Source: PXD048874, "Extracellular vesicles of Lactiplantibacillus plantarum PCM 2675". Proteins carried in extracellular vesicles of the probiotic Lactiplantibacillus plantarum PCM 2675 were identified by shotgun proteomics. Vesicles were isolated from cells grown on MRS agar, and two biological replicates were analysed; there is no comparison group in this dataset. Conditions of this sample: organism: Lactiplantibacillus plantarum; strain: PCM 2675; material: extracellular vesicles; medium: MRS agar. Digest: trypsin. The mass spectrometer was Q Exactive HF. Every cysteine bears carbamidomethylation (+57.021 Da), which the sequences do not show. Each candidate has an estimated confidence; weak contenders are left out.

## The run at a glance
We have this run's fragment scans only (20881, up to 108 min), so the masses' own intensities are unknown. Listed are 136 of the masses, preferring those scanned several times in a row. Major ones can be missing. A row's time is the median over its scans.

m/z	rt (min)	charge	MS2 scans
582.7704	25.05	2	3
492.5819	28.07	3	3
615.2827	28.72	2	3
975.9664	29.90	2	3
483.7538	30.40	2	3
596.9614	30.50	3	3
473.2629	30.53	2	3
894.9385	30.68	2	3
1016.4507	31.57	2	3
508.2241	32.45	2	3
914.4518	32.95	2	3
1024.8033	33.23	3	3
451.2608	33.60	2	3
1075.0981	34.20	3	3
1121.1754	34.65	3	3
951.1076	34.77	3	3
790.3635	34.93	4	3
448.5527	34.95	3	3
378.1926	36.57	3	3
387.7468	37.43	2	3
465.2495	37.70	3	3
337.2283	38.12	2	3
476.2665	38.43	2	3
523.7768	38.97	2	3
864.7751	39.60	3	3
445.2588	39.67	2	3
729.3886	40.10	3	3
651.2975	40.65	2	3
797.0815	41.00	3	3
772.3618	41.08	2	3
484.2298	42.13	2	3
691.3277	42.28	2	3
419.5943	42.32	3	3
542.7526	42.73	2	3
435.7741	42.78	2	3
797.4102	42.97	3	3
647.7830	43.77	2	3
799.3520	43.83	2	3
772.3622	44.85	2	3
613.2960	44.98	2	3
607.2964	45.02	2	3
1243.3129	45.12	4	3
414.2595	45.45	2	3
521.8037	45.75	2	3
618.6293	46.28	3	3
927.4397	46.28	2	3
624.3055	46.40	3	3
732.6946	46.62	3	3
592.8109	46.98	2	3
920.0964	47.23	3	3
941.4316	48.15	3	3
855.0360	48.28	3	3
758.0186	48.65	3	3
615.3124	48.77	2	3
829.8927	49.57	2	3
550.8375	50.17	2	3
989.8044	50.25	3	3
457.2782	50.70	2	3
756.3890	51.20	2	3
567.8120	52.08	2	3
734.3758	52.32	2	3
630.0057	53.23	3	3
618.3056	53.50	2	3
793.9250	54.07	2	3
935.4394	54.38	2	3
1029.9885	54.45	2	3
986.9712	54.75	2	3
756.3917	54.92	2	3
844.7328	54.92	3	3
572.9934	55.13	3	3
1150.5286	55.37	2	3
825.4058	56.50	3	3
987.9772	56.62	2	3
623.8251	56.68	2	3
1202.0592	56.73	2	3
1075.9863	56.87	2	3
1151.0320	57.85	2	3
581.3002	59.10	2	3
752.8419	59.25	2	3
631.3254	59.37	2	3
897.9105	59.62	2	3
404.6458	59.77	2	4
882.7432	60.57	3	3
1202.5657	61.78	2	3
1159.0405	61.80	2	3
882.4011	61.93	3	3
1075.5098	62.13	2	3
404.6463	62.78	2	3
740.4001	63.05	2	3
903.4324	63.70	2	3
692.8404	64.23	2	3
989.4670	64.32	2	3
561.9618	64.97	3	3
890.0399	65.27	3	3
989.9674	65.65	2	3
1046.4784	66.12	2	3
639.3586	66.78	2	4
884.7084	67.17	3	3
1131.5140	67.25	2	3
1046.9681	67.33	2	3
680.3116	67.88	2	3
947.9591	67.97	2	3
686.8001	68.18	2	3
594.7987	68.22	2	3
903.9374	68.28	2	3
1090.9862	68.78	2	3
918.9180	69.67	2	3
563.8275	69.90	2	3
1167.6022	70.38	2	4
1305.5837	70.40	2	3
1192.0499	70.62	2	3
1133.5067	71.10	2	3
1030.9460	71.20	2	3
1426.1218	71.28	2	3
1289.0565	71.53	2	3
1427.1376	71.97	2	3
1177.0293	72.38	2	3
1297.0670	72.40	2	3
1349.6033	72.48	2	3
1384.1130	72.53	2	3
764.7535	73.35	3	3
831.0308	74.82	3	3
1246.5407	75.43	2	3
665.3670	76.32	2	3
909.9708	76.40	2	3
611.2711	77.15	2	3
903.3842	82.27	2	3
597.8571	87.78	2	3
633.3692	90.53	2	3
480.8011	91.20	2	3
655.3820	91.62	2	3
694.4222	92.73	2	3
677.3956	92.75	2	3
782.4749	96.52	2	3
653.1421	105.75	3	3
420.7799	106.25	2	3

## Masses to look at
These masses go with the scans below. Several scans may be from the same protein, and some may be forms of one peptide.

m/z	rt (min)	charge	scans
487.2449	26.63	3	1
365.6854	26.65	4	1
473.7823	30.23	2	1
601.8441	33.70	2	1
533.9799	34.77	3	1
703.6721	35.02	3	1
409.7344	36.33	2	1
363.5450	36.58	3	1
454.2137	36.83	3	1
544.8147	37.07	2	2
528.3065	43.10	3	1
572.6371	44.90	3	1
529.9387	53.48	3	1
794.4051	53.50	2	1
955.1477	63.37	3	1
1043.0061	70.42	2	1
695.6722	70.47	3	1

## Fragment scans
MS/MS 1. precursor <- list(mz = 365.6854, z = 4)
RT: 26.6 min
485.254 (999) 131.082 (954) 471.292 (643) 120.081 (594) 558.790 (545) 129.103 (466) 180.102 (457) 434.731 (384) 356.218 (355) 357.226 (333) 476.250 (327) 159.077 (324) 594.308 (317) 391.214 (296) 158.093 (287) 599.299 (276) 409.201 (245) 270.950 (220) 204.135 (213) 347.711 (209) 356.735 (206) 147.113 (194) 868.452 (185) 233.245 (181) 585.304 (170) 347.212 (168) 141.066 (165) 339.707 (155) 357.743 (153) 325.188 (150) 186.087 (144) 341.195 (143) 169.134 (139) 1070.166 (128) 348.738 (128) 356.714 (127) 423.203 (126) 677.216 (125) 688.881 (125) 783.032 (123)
What it could be: {"SANAFTSHRFHGK": 0.99}
Peak identities: 485.254 is y8++, 131.082 is a2+, 120.081 is immonium F, 558.790 is y9++, 129.103 is y1-H2O+, 434.731 is y7++, 476.250 is y8-H2O++, 159.077 is b2+, 594.308 is y10++, 391.214 is y6++, 158.093 is AN-CO internal, 204.135 is y2+, 147.113 is y1+, 868.452 is y7+, 585.304 is y10-H2O++, 141.066 is b2-H2O+, 186.087 is AN internal, 341.195 is y3+

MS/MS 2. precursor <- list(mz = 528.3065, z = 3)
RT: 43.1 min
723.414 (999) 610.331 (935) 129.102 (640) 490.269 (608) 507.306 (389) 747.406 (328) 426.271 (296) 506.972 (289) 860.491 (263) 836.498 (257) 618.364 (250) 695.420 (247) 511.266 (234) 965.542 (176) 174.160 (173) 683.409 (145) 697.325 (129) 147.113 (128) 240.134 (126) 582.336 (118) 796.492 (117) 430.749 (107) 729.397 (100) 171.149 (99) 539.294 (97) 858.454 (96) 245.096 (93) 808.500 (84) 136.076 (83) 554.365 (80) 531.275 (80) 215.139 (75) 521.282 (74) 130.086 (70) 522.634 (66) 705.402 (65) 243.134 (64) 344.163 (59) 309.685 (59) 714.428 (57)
What it could be: {"[Gln->pyro-Glu]-QLRGTAIIEKPM[Oxidation]VK": 0.99}
Peak identities: 723.414 is b7+, 610.331 is b6+, 129.102 is y1-H2O+, 490.269 is y4+, 507.306 is prec-CH4SO+++ isotope, 747.406 is y6+, 426.271 is y4-CH4SO+, 506.972 is prec-CH4SO+++, 860.491 is y7+, 836.498 is b8+, 618.364 is y5+, 695.420 is a7+, 965.542 is b9+, 683.409 is y6-CH4SO+, 147.113 is y1+, 582.336 is a6+, 796.492 is y7-CH4SO+, 430.749 is y7++, 729.397 is y6-H2O+, 539.294 is b5+, 245.096 is PM[Oxidation] internal, 808.500 is a8+, 554.365 is y5-CH4SO+, 215.139 is IE-CO internal, 521.282 is b5-H2O+, 130.086 is y1-NH3+, 522.634 is prec-NH3+++, 705.402 is b7-H2O+, 243.134 is IE internal, 344.163 is PM[Oxidation]V internal, 309.685 is y5++

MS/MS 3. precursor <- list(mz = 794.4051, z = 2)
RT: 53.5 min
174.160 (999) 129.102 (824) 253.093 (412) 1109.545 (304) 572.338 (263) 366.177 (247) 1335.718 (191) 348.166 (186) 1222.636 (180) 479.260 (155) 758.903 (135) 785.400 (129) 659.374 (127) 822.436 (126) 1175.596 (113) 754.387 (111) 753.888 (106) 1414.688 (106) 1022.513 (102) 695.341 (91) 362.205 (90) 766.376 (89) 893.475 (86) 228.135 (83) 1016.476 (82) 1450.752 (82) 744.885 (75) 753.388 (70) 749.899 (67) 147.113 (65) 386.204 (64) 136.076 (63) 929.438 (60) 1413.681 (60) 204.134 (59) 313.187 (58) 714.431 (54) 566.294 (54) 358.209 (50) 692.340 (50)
What it could be: {"HDILSEAYSPLGTGK": 0.99}
Peak identities: 129.102 is y1-H2O+, 253.093 is b2+, 1109.545 is y11+, 572.338 is y6+, 366.177 is b3+, 1335.718 is y13+, 348.166 is b3-H2O+, 1222.636 is y12+, 479.260 is b4+, 785.400 is prec-H2O++, 659.374 is y7+, 822.436 is y8+, 1022.513 is y10+, 695.341 is b6+, 362.205 is y4+, 766.376 is b7+, 893.475 is y9+, 1016.476 is b9+, 1450.752 is y14+, 147.113 is y1+, 136.076 is immonium Y, 929.438 is b8+, 204.134 is y2+, 566.294 is b5+

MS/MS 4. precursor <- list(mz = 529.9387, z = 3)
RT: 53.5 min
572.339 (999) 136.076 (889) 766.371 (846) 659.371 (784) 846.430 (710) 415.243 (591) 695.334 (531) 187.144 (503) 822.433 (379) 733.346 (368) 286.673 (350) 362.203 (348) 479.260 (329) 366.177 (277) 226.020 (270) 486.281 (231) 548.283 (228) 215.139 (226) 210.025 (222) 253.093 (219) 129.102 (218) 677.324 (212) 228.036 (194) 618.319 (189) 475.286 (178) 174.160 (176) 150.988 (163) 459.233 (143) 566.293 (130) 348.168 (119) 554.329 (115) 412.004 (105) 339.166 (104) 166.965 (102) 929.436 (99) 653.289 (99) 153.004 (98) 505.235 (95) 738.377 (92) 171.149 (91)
The same neutral mass as scan 3, at another charge and at about the same time. Shared peaks include that scan's b5+, b6+, b7+, b8+, y4+, y6+, y7+ and y8+.
What it could be: {"HDILSEAYSPLGTGK": 0.99}
Peak identities: 572.339 is y6+, 136.076 is immonium Y, 766.371 is b7+, 659.371 is y7+, 695.334 is b6+, 822.433 is y8+, 286.673 is y6++, 362.203 is y4+, 479.260 is b4+, 366.177 is b3+, 548.283 is b5-H2O+, 253.093 is b2+, 129.102 is y1-H2O+, 677.324 is b6-H2O+, 475.286 is y5+, 566.293 is b5+, 348.168 is b6++, 554.329 is y6-H2O+, 339.166 is b6-H2O++, 929.436 is b8+, 738.377 is a7+
Likely also present: TLLDIDNTR/2 at m/z 530.79, with 215.139 is b2+, 505.235 is y4+, 618.319 is y5+, 733.346 is y6+, 846.430 is y7+

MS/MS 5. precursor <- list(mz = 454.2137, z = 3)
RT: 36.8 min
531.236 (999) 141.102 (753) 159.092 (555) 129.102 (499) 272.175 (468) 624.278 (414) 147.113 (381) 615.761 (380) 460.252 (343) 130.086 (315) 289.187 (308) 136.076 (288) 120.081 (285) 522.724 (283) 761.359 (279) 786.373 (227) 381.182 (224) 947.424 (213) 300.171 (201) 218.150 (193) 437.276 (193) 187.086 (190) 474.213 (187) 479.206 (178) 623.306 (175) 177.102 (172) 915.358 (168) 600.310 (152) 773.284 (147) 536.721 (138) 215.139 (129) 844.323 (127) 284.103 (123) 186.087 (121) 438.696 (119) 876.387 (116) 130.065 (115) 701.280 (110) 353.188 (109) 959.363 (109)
What it could be: {"LWNADHGYDAAK": 0.99}
Peak identities: 531.236 is y10++, 159.092 is immonium W, 129.102 is y1-H2O+, 272.175 is a2+, 624.278 is y11++, 147.113 is y1+, 615.761 is y11-NH3++, 130.086 is y1-NH3+, 289.187 is y3+, 136.076 is immonium Y, 522.724 is y10-NH3++, 761.359 is y7+, 381.182 is y7++, 947.424 is y9+, 300.171 is b2+, 218.150 is y2+, 474.213 is y9++, 186.087 is NA internal, 438.696 is y8++, 876.387 is y8+

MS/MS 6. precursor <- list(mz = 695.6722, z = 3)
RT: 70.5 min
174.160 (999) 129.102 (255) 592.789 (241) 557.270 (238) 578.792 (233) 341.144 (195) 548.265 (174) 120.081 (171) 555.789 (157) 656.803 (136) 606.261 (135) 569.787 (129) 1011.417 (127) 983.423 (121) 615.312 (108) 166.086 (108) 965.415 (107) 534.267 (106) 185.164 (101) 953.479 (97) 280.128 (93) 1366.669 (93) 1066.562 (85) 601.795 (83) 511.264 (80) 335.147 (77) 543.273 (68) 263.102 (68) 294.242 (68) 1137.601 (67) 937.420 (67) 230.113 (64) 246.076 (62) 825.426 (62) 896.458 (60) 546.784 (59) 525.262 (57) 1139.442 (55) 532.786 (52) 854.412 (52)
What it could be: {"VIDGFHGVAGLANDPDQVNF": 0.90}
Peak identities: 120.081 is immonium F, 166.086 is y1+, 185.164 is a2+, 953.479 is b10+, 280.128 is y2+, 1366.669 is b14+, 1066.562 is b11+, 263.102 is y2-NH3+, 1137.601 is b12+, 825.426 is b8+, 896.458 is b9+

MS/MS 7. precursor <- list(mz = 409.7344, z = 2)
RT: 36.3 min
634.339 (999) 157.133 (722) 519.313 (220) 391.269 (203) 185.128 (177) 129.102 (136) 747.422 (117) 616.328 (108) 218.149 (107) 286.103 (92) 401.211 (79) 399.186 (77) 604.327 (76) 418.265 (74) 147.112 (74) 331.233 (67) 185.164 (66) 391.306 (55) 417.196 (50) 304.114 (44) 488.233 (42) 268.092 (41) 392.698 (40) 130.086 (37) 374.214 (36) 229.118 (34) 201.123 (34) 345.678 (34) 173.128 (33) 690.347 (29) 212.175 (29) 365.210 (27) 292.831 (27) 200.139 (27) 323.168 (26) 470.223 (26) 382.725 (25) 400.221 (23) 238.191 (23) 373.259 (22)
What it could be: {"ALDTSLAK": 0.99}
Peak identities: 634.339 is y6+, 157.133 is a2+, 519.313 is y5+, 185.128 is b2+, 129.102 is y1-H2O+, 747.422 is y7+, 616.328 is y6-H2O+, 218.149 is y2+, 286.103 is DTS-H2O internal, 418.265 is y4+, 147.112 is y1+, 331.233 is y3+, 417.196 is LDTS internal, 304.114 is DTS internal, 488.233 is b5+, 130.086 is y1-NH3+, 374.214 is y7++, 229.118 is LD internal, 201.123 is y2-NH3+, 365.210 is y7-H2O++, 200.139 is y2-H2O+, 470.223 is b5-H2O+

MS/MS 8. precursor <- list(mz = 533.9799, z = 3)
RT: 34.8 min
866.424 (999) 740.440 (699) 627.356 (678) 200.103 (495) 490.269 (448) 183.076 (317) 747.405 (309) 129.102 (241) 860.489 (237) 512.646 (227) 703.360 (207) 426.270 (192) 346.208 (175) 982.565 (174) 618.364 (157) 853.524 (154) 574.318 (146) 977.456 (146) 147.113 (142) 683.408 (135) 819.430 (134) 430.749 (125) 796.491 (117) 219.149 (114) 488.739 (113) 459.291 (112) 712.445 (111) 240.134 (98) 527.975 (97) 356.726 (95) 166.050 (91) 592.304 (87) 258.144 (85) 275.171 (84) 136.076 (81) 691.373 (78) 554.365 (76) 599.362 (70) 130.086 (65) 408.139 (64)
Against scan 2, the neutral mass is about 17.02 Da heavier. Recurring here: scan 2's y1+, y4+, y5+, y6+, y7+ and y7++. Shifted by that mass: that scan's b6+ to 627.356, b7+ to 740.440, b8+ to 853.524, b9+ to 982.565.
What it could be: {"QLRGTAIIEKPM[Oxidation]VK": 0.90}
Peak identities: 740.440 is b7+, 627.356 is b6+, 490.269 is y4+, 747.405 is y6+, 129.102 is y1-H2O+, 860.489 is y7+, 512.646 is prec-CH4SO+++, 426.270 is y4-CH4SO+, 982.565 is b9+, 618.364 is y5+, 853.524 is b8+, 147.113 is y1+, 683.408 is y6-CH4SO+, 430.749 is y7++, 796.491 is y7-CH4SO+, 712.445 is a7+, 240.134 is EK-H2O internal, 527.975 is prec-H2O+++, 258.144 is EK internal, 554.365 is y5-CH4SO+, 599.362 is a6+, 130.086 is y1-NH3+
Likely also present: AQYEDIAQK/2 at m/z 533.26, with 200.103 is b2+, 275.171 is y2+, 346.208 is y3+, 459.291 is y4+, 574.318 is y5+, 703.360 is y6+, 866.424 is y7+

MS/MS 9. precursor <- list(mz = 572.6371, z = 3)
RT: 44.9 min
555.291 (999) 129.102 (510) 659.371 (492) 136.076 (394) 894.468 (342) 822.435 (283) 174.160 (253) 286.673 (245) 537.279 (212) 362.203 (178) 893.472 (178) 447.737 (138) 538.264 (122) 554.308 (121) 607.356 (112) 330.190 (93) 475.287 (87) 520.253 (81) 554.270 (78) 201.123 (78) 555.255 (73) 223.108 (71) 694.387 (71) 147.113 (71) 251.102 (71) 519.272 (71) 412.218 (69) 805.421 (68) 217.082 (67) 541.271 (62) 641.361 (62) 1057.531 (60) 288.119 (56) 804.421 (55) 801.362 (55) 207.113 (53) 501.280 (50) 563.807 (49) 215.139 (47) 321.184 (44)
Compared with scan 3, the neutral mass is about 128.09 Da heavier. The peaks in common include that scan's y1+, y4+, y7+, y8+ and y9+. Moved by the same mass: that scan's b4+ to 607.356 (b5+ here), b5+ to 694.387 (b6+ here), b7+ to 894.468 (b8+ here), b8+ to 1057.531 (b9+ here).
What it could be: {"KHDILSEAYSPLGTGK": 0.99}
Peak identities: 129.102 is y1-H2O+, 659.371 is y7+, 136.076 is immonium Y, 894.468 is b8+, 822.435 is y8+, 286.673 is y6++, 362.203 is y4+, 893.472 is y9+, 447.737 is b8++, 607.356 is b5+, 330.190 is y7++, 475.287 is y5+, 201.123 is LS internal, 223.108 is YS-CO internal, 694.387 is b6+, 147.113 is y1+, 251.102 is YS internal, 412.218 is b7++, 805.421 is b7-H2O+, 217.082 is SE internal, 641.361 is y7-H2O+, 1057.531 is b9+, 288.119 is SEA internal, 804.421 is y8-H2O+, 321.184 is y7-H2O++

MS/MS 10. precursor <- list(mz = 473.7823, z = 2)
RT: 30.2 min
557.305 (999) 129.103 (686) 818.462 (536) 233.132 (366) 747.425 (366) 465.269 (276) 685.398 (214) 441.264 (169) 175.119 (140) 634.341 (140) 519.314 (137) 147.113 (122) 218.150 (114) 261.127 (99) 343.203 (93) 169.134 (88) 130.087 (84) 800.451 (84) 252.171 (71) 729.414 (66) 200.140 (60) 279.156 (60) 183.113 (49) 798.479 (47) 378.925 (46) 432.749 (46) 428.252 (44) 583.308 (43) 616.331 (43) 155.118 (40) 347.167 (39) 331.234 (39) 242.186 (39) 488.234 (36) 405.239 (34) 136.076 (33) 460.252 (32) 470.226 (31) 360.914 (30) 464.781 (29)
Compared with scan 7, the neutral mass is about 128.10 Da heavier. Shared peaks include that scan's y1+, y2+, y3+, y5+, y6+ and y7+. Moved by the same mass: that scan's b5+ to 616.331 (b6+ here).
What it could be: {"KALDTSLAK": 0.99}
Peak identities: 129.103 is y1-H2O+, 818.462 is y8+, 747.425 is y7+, 465.269 is prec-NH3++, 634.341 is y6+, 519.314 is y5+, 147.113 is y1+, 218.150 is y2+, 130.087 is y1-NH3+, 800.451 is b8+, 729.414 is b7+, 200.140 is b2+, 183.113 is b2-NH3+, 428.252 is b4+, 616.331 is b6+, 331.234 is y3+, 464.781 is prec-H2O++

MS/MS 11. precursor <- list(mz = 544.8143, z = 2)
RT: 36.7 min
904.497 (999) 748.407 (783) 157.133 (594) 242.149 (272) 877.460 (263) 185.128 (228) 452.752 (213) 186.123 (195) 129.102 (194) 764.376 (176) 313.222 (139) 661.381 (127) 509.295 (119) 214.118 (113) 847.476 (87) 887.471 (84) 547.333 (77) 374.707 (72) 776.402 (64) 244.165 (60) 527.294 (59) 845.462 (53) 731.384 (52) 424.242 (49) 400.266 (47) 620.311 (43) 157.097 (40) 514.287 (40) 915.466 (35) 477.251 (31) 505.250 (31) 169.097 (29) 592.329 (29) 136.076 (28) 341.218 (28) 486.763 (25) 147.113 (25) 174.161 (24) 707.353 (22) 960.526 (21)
What it could be: {"AIGVSNFRPK": 0.99}
Peak identities: 904.497 is y8+, 748.407 is y6+, 157.133 is a2+, 242.149 is b3+, 185.128 is b2+, 452.752 is y8++, 129.102 is y1-H2O+, 313.222 is a4+, 661.381 is y5+, 509.295 is y9++, 847.476 is y7+, 887.471 is y8-NH3+, 547.333 is y4+, 374.707 is y6++, 244.165 is y2+, 845.462 is b8+, 731.384 is y6-NH3+, 424.242 is y7++, 400.266 is y3+, 157.097 is GV internal, 505.250 is SNFR internal, 341.218 is b4+, 147.113 is y1+

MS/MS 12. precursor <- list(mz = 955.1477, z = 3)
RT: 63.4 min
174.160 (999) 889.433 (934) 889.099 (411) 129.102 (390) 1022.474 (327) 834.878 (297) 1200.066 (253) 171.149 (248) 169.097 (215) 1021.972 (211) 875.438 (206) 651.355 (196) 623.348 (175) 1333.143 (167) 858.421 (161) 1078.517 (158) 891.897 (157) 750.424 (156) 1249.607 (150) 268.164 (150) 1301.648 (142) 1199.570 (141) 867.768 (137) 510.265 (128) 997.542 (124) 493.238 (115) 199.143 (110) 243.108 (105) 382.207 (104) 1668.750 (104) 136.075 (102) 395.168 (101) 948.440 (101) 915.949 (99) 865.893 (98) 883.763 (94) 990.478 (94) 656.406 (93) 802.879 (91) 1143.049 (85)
What it could be: {"VVPAVNQIFLNPSDM[Oxidation]EDEVVAYNRK": 0.90}
Peak identities: 889.433 is y23+++ isotope, 889.099 is y23+++, 129.102 is y1-H2O+, 1022.474 is y17++ isotope, 834.878 is y14++, 1200.066 is y20++ isotope, 171.149 is a2+, 1021.972 is y17++, 651.355 is y5+, 623.348 is PAVNQI internal, 1333.143 is y23++, 1078.517 is y18++, 891.897 is y15++, 750.424 is y6+, 268.164 is VPA internal, 1199.570 is y20++, 510.265 is PAVNQ internal, 199.143 is b2+, 382.207 is PAVN internal, 1668.750 is y14+, 136.075 is immonium Y, 948.440 is y16++, 802.879 is y14-CH4SO++

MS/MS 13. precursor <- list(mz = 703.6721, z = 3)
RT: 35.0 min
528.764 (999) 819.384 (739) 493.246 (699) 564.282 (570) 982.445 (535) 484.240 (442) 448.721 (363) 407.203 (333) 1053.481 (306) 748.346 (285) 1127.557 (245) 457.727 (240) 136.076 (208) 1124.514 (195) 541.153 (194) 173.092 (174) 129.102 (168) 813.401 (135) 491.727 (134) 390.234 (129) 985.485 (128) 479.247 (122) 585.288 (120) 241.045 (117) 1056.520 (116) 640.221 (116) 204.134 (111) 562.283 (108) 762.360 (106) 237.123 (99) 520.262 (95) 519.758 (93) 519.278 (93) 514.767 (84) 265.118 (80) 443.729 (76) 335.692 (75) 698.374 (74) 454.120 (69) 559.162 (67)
What it could be: {"AGYRHIDTAAAYGNEESVGK": 0.99}
Peak identities: 528.764 is b10++, 819.384 is y8+, 493.246 is b9++, 564.282 is b11++, 982.445 is y9+, 484.240 is b9-H2O++, 448.721 is b8-H2O++, 407.203 is b7++, 1053.481 is y10+, 1127.557 is b11+, 457.727 is b8++, 136.076 is immonium Y, 1124.514 is y11+, 173.092 is TA internal, 129.102 is y1-H2O+, 813.401 is b7+, 491.727 is y9++, 390.234 is y4+, 985.485 is b9+, 585.288 is b5+, 1056.520 is b10+, 204.134 is y2+, 762.360 is y7+, 520.262 is b10-H2O++ isotope, 519.758 is b10-H2O++, 519.278 is y5+, 698.374 is b6+

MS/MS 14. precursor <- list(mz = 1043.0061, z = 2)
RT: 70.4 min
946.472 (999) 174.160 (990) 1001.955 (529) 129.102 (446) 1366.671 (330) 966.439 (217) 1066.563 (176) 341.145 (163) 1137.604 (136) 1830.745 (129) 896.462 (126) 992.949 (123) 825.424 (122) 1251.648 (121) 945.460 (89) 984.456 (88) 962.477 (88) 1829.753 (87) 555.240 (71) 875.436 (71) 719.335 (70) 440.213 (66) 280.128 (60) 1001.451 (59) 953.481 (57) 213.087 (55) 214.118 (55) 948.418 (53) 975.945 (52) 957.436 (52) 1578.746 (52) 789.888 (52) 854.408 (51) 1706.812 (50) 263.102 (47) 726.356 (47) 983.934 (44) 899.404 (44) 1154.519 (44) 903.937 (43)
Same neutral mass as scan 6, in a different charge state and at about the same time. Shared peaks include scan 6's b8+, b9+, b10+, b11+, b12+, b14+ and y2+.
What it could be: {"VIDGFHGVAGLANDPDQVNF": 0.99}
Peak identities: 1366.671 is b14+, 1066.563 is b11+, 341.145 is PDQ internal, 1137.604 is b12+, 896.462 is b9+, 825.424 is b8+, 1251.648 is b13+, 984.456 is y19-H2O++, 719.335 is y6+, 440.213 is PDQV internal, 280.128 is y2+, 953.481 is b10+, 1578.746 is b16+, 789.888 is b16++, 1706.812 is b17+, 263.102 is y2-NH3+, 726.356 is b7+

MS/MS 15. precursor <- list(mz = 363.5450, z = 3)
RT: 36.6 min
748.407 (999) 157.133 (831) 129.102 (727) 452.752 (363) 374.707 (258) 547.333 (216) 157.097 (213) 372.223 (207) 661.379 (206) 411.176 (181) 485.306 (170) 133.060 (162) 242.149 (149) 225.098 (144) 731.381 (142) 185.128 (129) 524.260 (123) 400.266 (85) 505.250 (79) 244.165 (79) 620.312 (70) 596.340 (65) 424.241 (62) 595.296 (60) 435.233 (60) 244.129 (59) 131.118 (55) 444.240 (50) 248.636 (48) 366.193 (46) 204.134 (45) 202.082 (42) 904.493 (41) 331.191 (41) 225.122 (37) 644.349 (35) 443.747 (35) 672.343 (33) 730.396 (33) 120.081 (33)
Same neutral mass as scan 11, in a different charge state and at about the same time. Shared peaks include that scan's y3+, y4+, y5+, y6+, y6++, y7++, y8+ and y8++.
What it could be: {"AIGVSNFRPK": 0.99}
Peak identities: 748.407 is y6+, 157.133 is a2+, 129.102 is y1-H2O+, 452.752 is y8++, 374.707 is y6++, 547.333 is y4+, 157.097 is GV internal, 661.379 is y5+, 242.149 is b3+, 731.381 is y6-NH3+, 185.128 is b2+, 400.266 is y3+, 505.250 is SNFR internal, 244.165 is y2+, 424.241 is y7++, 244.129 is GVS internal, 444.240 is y8-NH3++, 366.193 is y6-NH3++, 202.082 is SN internal, 904.493 is y8+, 331.191 is y5++, 644.349 is y5-NH3+, 443.747 is y8-H2O++, 730.396 is y6-H2O+, 120.081 is immonium F

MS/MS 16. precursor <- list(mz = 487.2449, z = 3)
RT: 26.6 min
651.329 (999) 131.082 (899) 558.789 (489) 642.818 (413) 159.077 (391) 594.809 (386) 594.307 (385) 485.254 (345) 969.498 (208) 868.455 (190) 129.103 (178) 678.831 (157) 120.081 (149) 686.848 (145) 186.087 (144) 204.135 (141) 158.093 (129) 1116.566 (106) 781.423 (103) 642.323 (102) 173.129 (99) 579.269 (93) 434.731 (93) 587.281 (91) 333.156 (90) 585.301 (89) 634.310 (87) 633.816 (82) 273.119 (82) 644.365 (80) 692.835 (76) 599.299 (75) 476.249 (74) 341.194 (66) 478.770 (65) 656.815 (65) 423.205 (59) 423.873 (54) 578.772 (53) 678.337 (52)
The same neutral mass as scan 1, at another charge and at about the same time. Shared peaks include that scan's b2+, y2+, y3+, y7+, y7++, y8++, y9++ and y10++.
What it could be: {"SANAFTSHRFHGK": 0.99}
Peak identities: 651.329 is y11++, 131.082 is a2+, 558.789 is y9++, 642.818 is y11-NH3++, 159.077 is b2+, 594.809 is y10++ isotope, 594.307 is y10++, 485.254 is y8++, 969.498 is y8+, 868.455 is y7+, 129.103 is y1-H2O+, 120.081 is immonium F, 686.848 is y12++, 186.087 is AN internal, 204.135 is y2+, 158.093 is AN-CO internal, 1116.566 is y9+, 781.423 is y6+, 642.323 is y11-H2O++, 434.731 is y7++, 333.156 is NAF internal, 585.301 is y10-H2O++, 273.119 is b3+, 644.365 is y5+, 476.249 is y8-H2O++, 341.194 is y3+, 678.337 is y12-NH3++

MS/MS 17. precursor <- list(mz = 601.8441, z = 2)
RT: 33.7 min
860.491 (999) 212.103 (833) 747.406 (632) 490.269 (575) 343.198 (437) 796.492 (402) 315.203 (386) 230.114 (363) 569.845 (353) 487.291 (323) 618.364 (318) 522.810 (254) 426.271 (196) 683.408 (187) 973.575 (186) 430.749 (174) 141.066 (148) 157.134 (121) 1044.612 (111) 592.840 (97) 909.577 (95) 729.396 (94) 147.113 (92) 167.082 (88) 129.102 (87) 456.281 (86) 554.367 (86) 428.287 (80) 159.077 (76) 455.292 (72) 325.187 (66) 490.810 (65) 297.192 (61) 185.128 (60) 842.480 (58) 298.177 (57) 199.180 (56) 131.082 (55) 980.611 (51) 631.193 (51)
Against scan 8, the neutral mass is about 397.24 Da lighter. Recurring here: scan 8's y1+, y4+, y5+, y6+, y7+ and y7++. Shifted by that mass: scan 8's b6+ to 230.114 (b3+ here), b7+ to 343.198 (b4+ here), b8+ to 456.281 (b5+ here).
What it could be: {"GTAIIEKPM[Oxidation]VK": 0.99}
Peak identities: 860.491 is y7+, 212.103 is b3-H2O+, 747.406 is y6+, 490.269 is y4+, 343.198 is b4+, 796.492 is y7-CH4SO+, 315.203 is a4+, 230.114 is b3+, 569.845 is prec-CH4SO++, 487.291 is y8++, 618.364 is y5+, 522.810 is y9++, 426.271 is y4-CH4SO+, 683.408 is y6-CH4SO+, 973.575 is y8+, 430.749 is y7++, 141.066 is b2-H2O+, 157.134 is AI-CO internal, 1044.612 is y9+, 592.840 is prec-H2O++, 909.577 is y8-CH4SO+, 729.396 is y6-H2O+, 147.113 is y1+, 129.102 is y1-H2O+, 456.281 is b5+, 554.367 is y5-CH4SO+, 428.287 is a5+, 159.077 is b2+, 455.292 is y8-CH4SO++, 325.187 is b4-H2O+, 490.810 is y9-CH4SO++, 185.128 is AI internal, 842.480 is y7-H2O+, 131.082 is a2+, 980.611 is y9-CH4SO+

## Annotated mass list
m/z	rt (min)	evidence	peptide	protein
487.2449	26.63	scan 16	SANAFTSHRFHGK	rpmI
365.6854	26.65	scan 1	SANAFTSHRFHGK	rpmI
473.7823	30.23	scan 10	KALDTSLAK	Aldo/keto reductase (A0A0G9FEF6)
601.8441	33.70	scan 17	GTAIIEKPM[Oxidation]VK	rpmI
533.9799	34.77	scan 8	QLRGTAIIEKPM[Oxidation]VK	rpmI
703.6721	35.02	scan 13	AGYRHIDTAAAYGNEESVGK	Aldo/keto reductase (A0A0G9FEF6)
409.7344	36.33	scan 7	ALDTSLAK	Aldo/keto reductase (A0A0G9FEF6)
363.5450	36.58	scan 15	AIGVSNFRPK	Aldo/keto reductase (A0A0G9FEF6)
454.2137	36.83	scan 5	LWNADHGYDAAK	Aldo/keto reductase (A0A0G9FEF6)
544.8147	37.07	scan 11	AIGVSNFRPK	Aldo/keto reductase (A0A0G9FEF6)
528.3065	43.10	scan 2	[Gln->pyro-Glu]-QLRGTAIIEKPM[Oxidation]VK	rpmI
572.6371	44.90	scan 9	KHDILSEAYSPLGTGK	Aldo/keto reductase (A0A0G9FEF6)
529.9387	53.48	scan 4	HDILSEAYSPLGTGK	Aldo/keto reductase (A0A0G9FEF6)
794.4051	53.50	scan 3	HDILSEAYSPLGTGK	Aldo/keto reductase (A0A0G9FEF6)
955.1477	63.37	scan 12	VVPAVNQIFLNPSDM[Oxidation]EDEVVAYNRK	Aldo/keto reductase (A0A0G9FEF6)
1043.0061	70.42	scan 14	VIDGFHGVAGLANDPDQVNF	Aldo/keto reductase (A0A0G9FEF6)
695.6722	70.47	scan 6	VIDGFHGVAGLANDPDQVNF	Aldo/keto reductase (A0A0G9FEF6)

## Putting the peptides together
- Scans 1, 2, 8, 16 and 17: 3 peptides of Large ribosomal subunit protein bL35 (rpmI, Q88WU7, Lactiplantibacillus plantarum). These scans cover residues 24-36 and 43-56 of its 64 residues.
- Scans 3, 4, 5, 6, 7, 9, 10, 11, 12, 13, 14 and 15: 9 peptides of Aldo/keto reductase (JH395_13860, A0A0G9FEF6, Lactiplantibacillus plantarum). These scans cover residues 45-64, 82-102, 147-156, 167-206 and 267-286 of its 286 residues.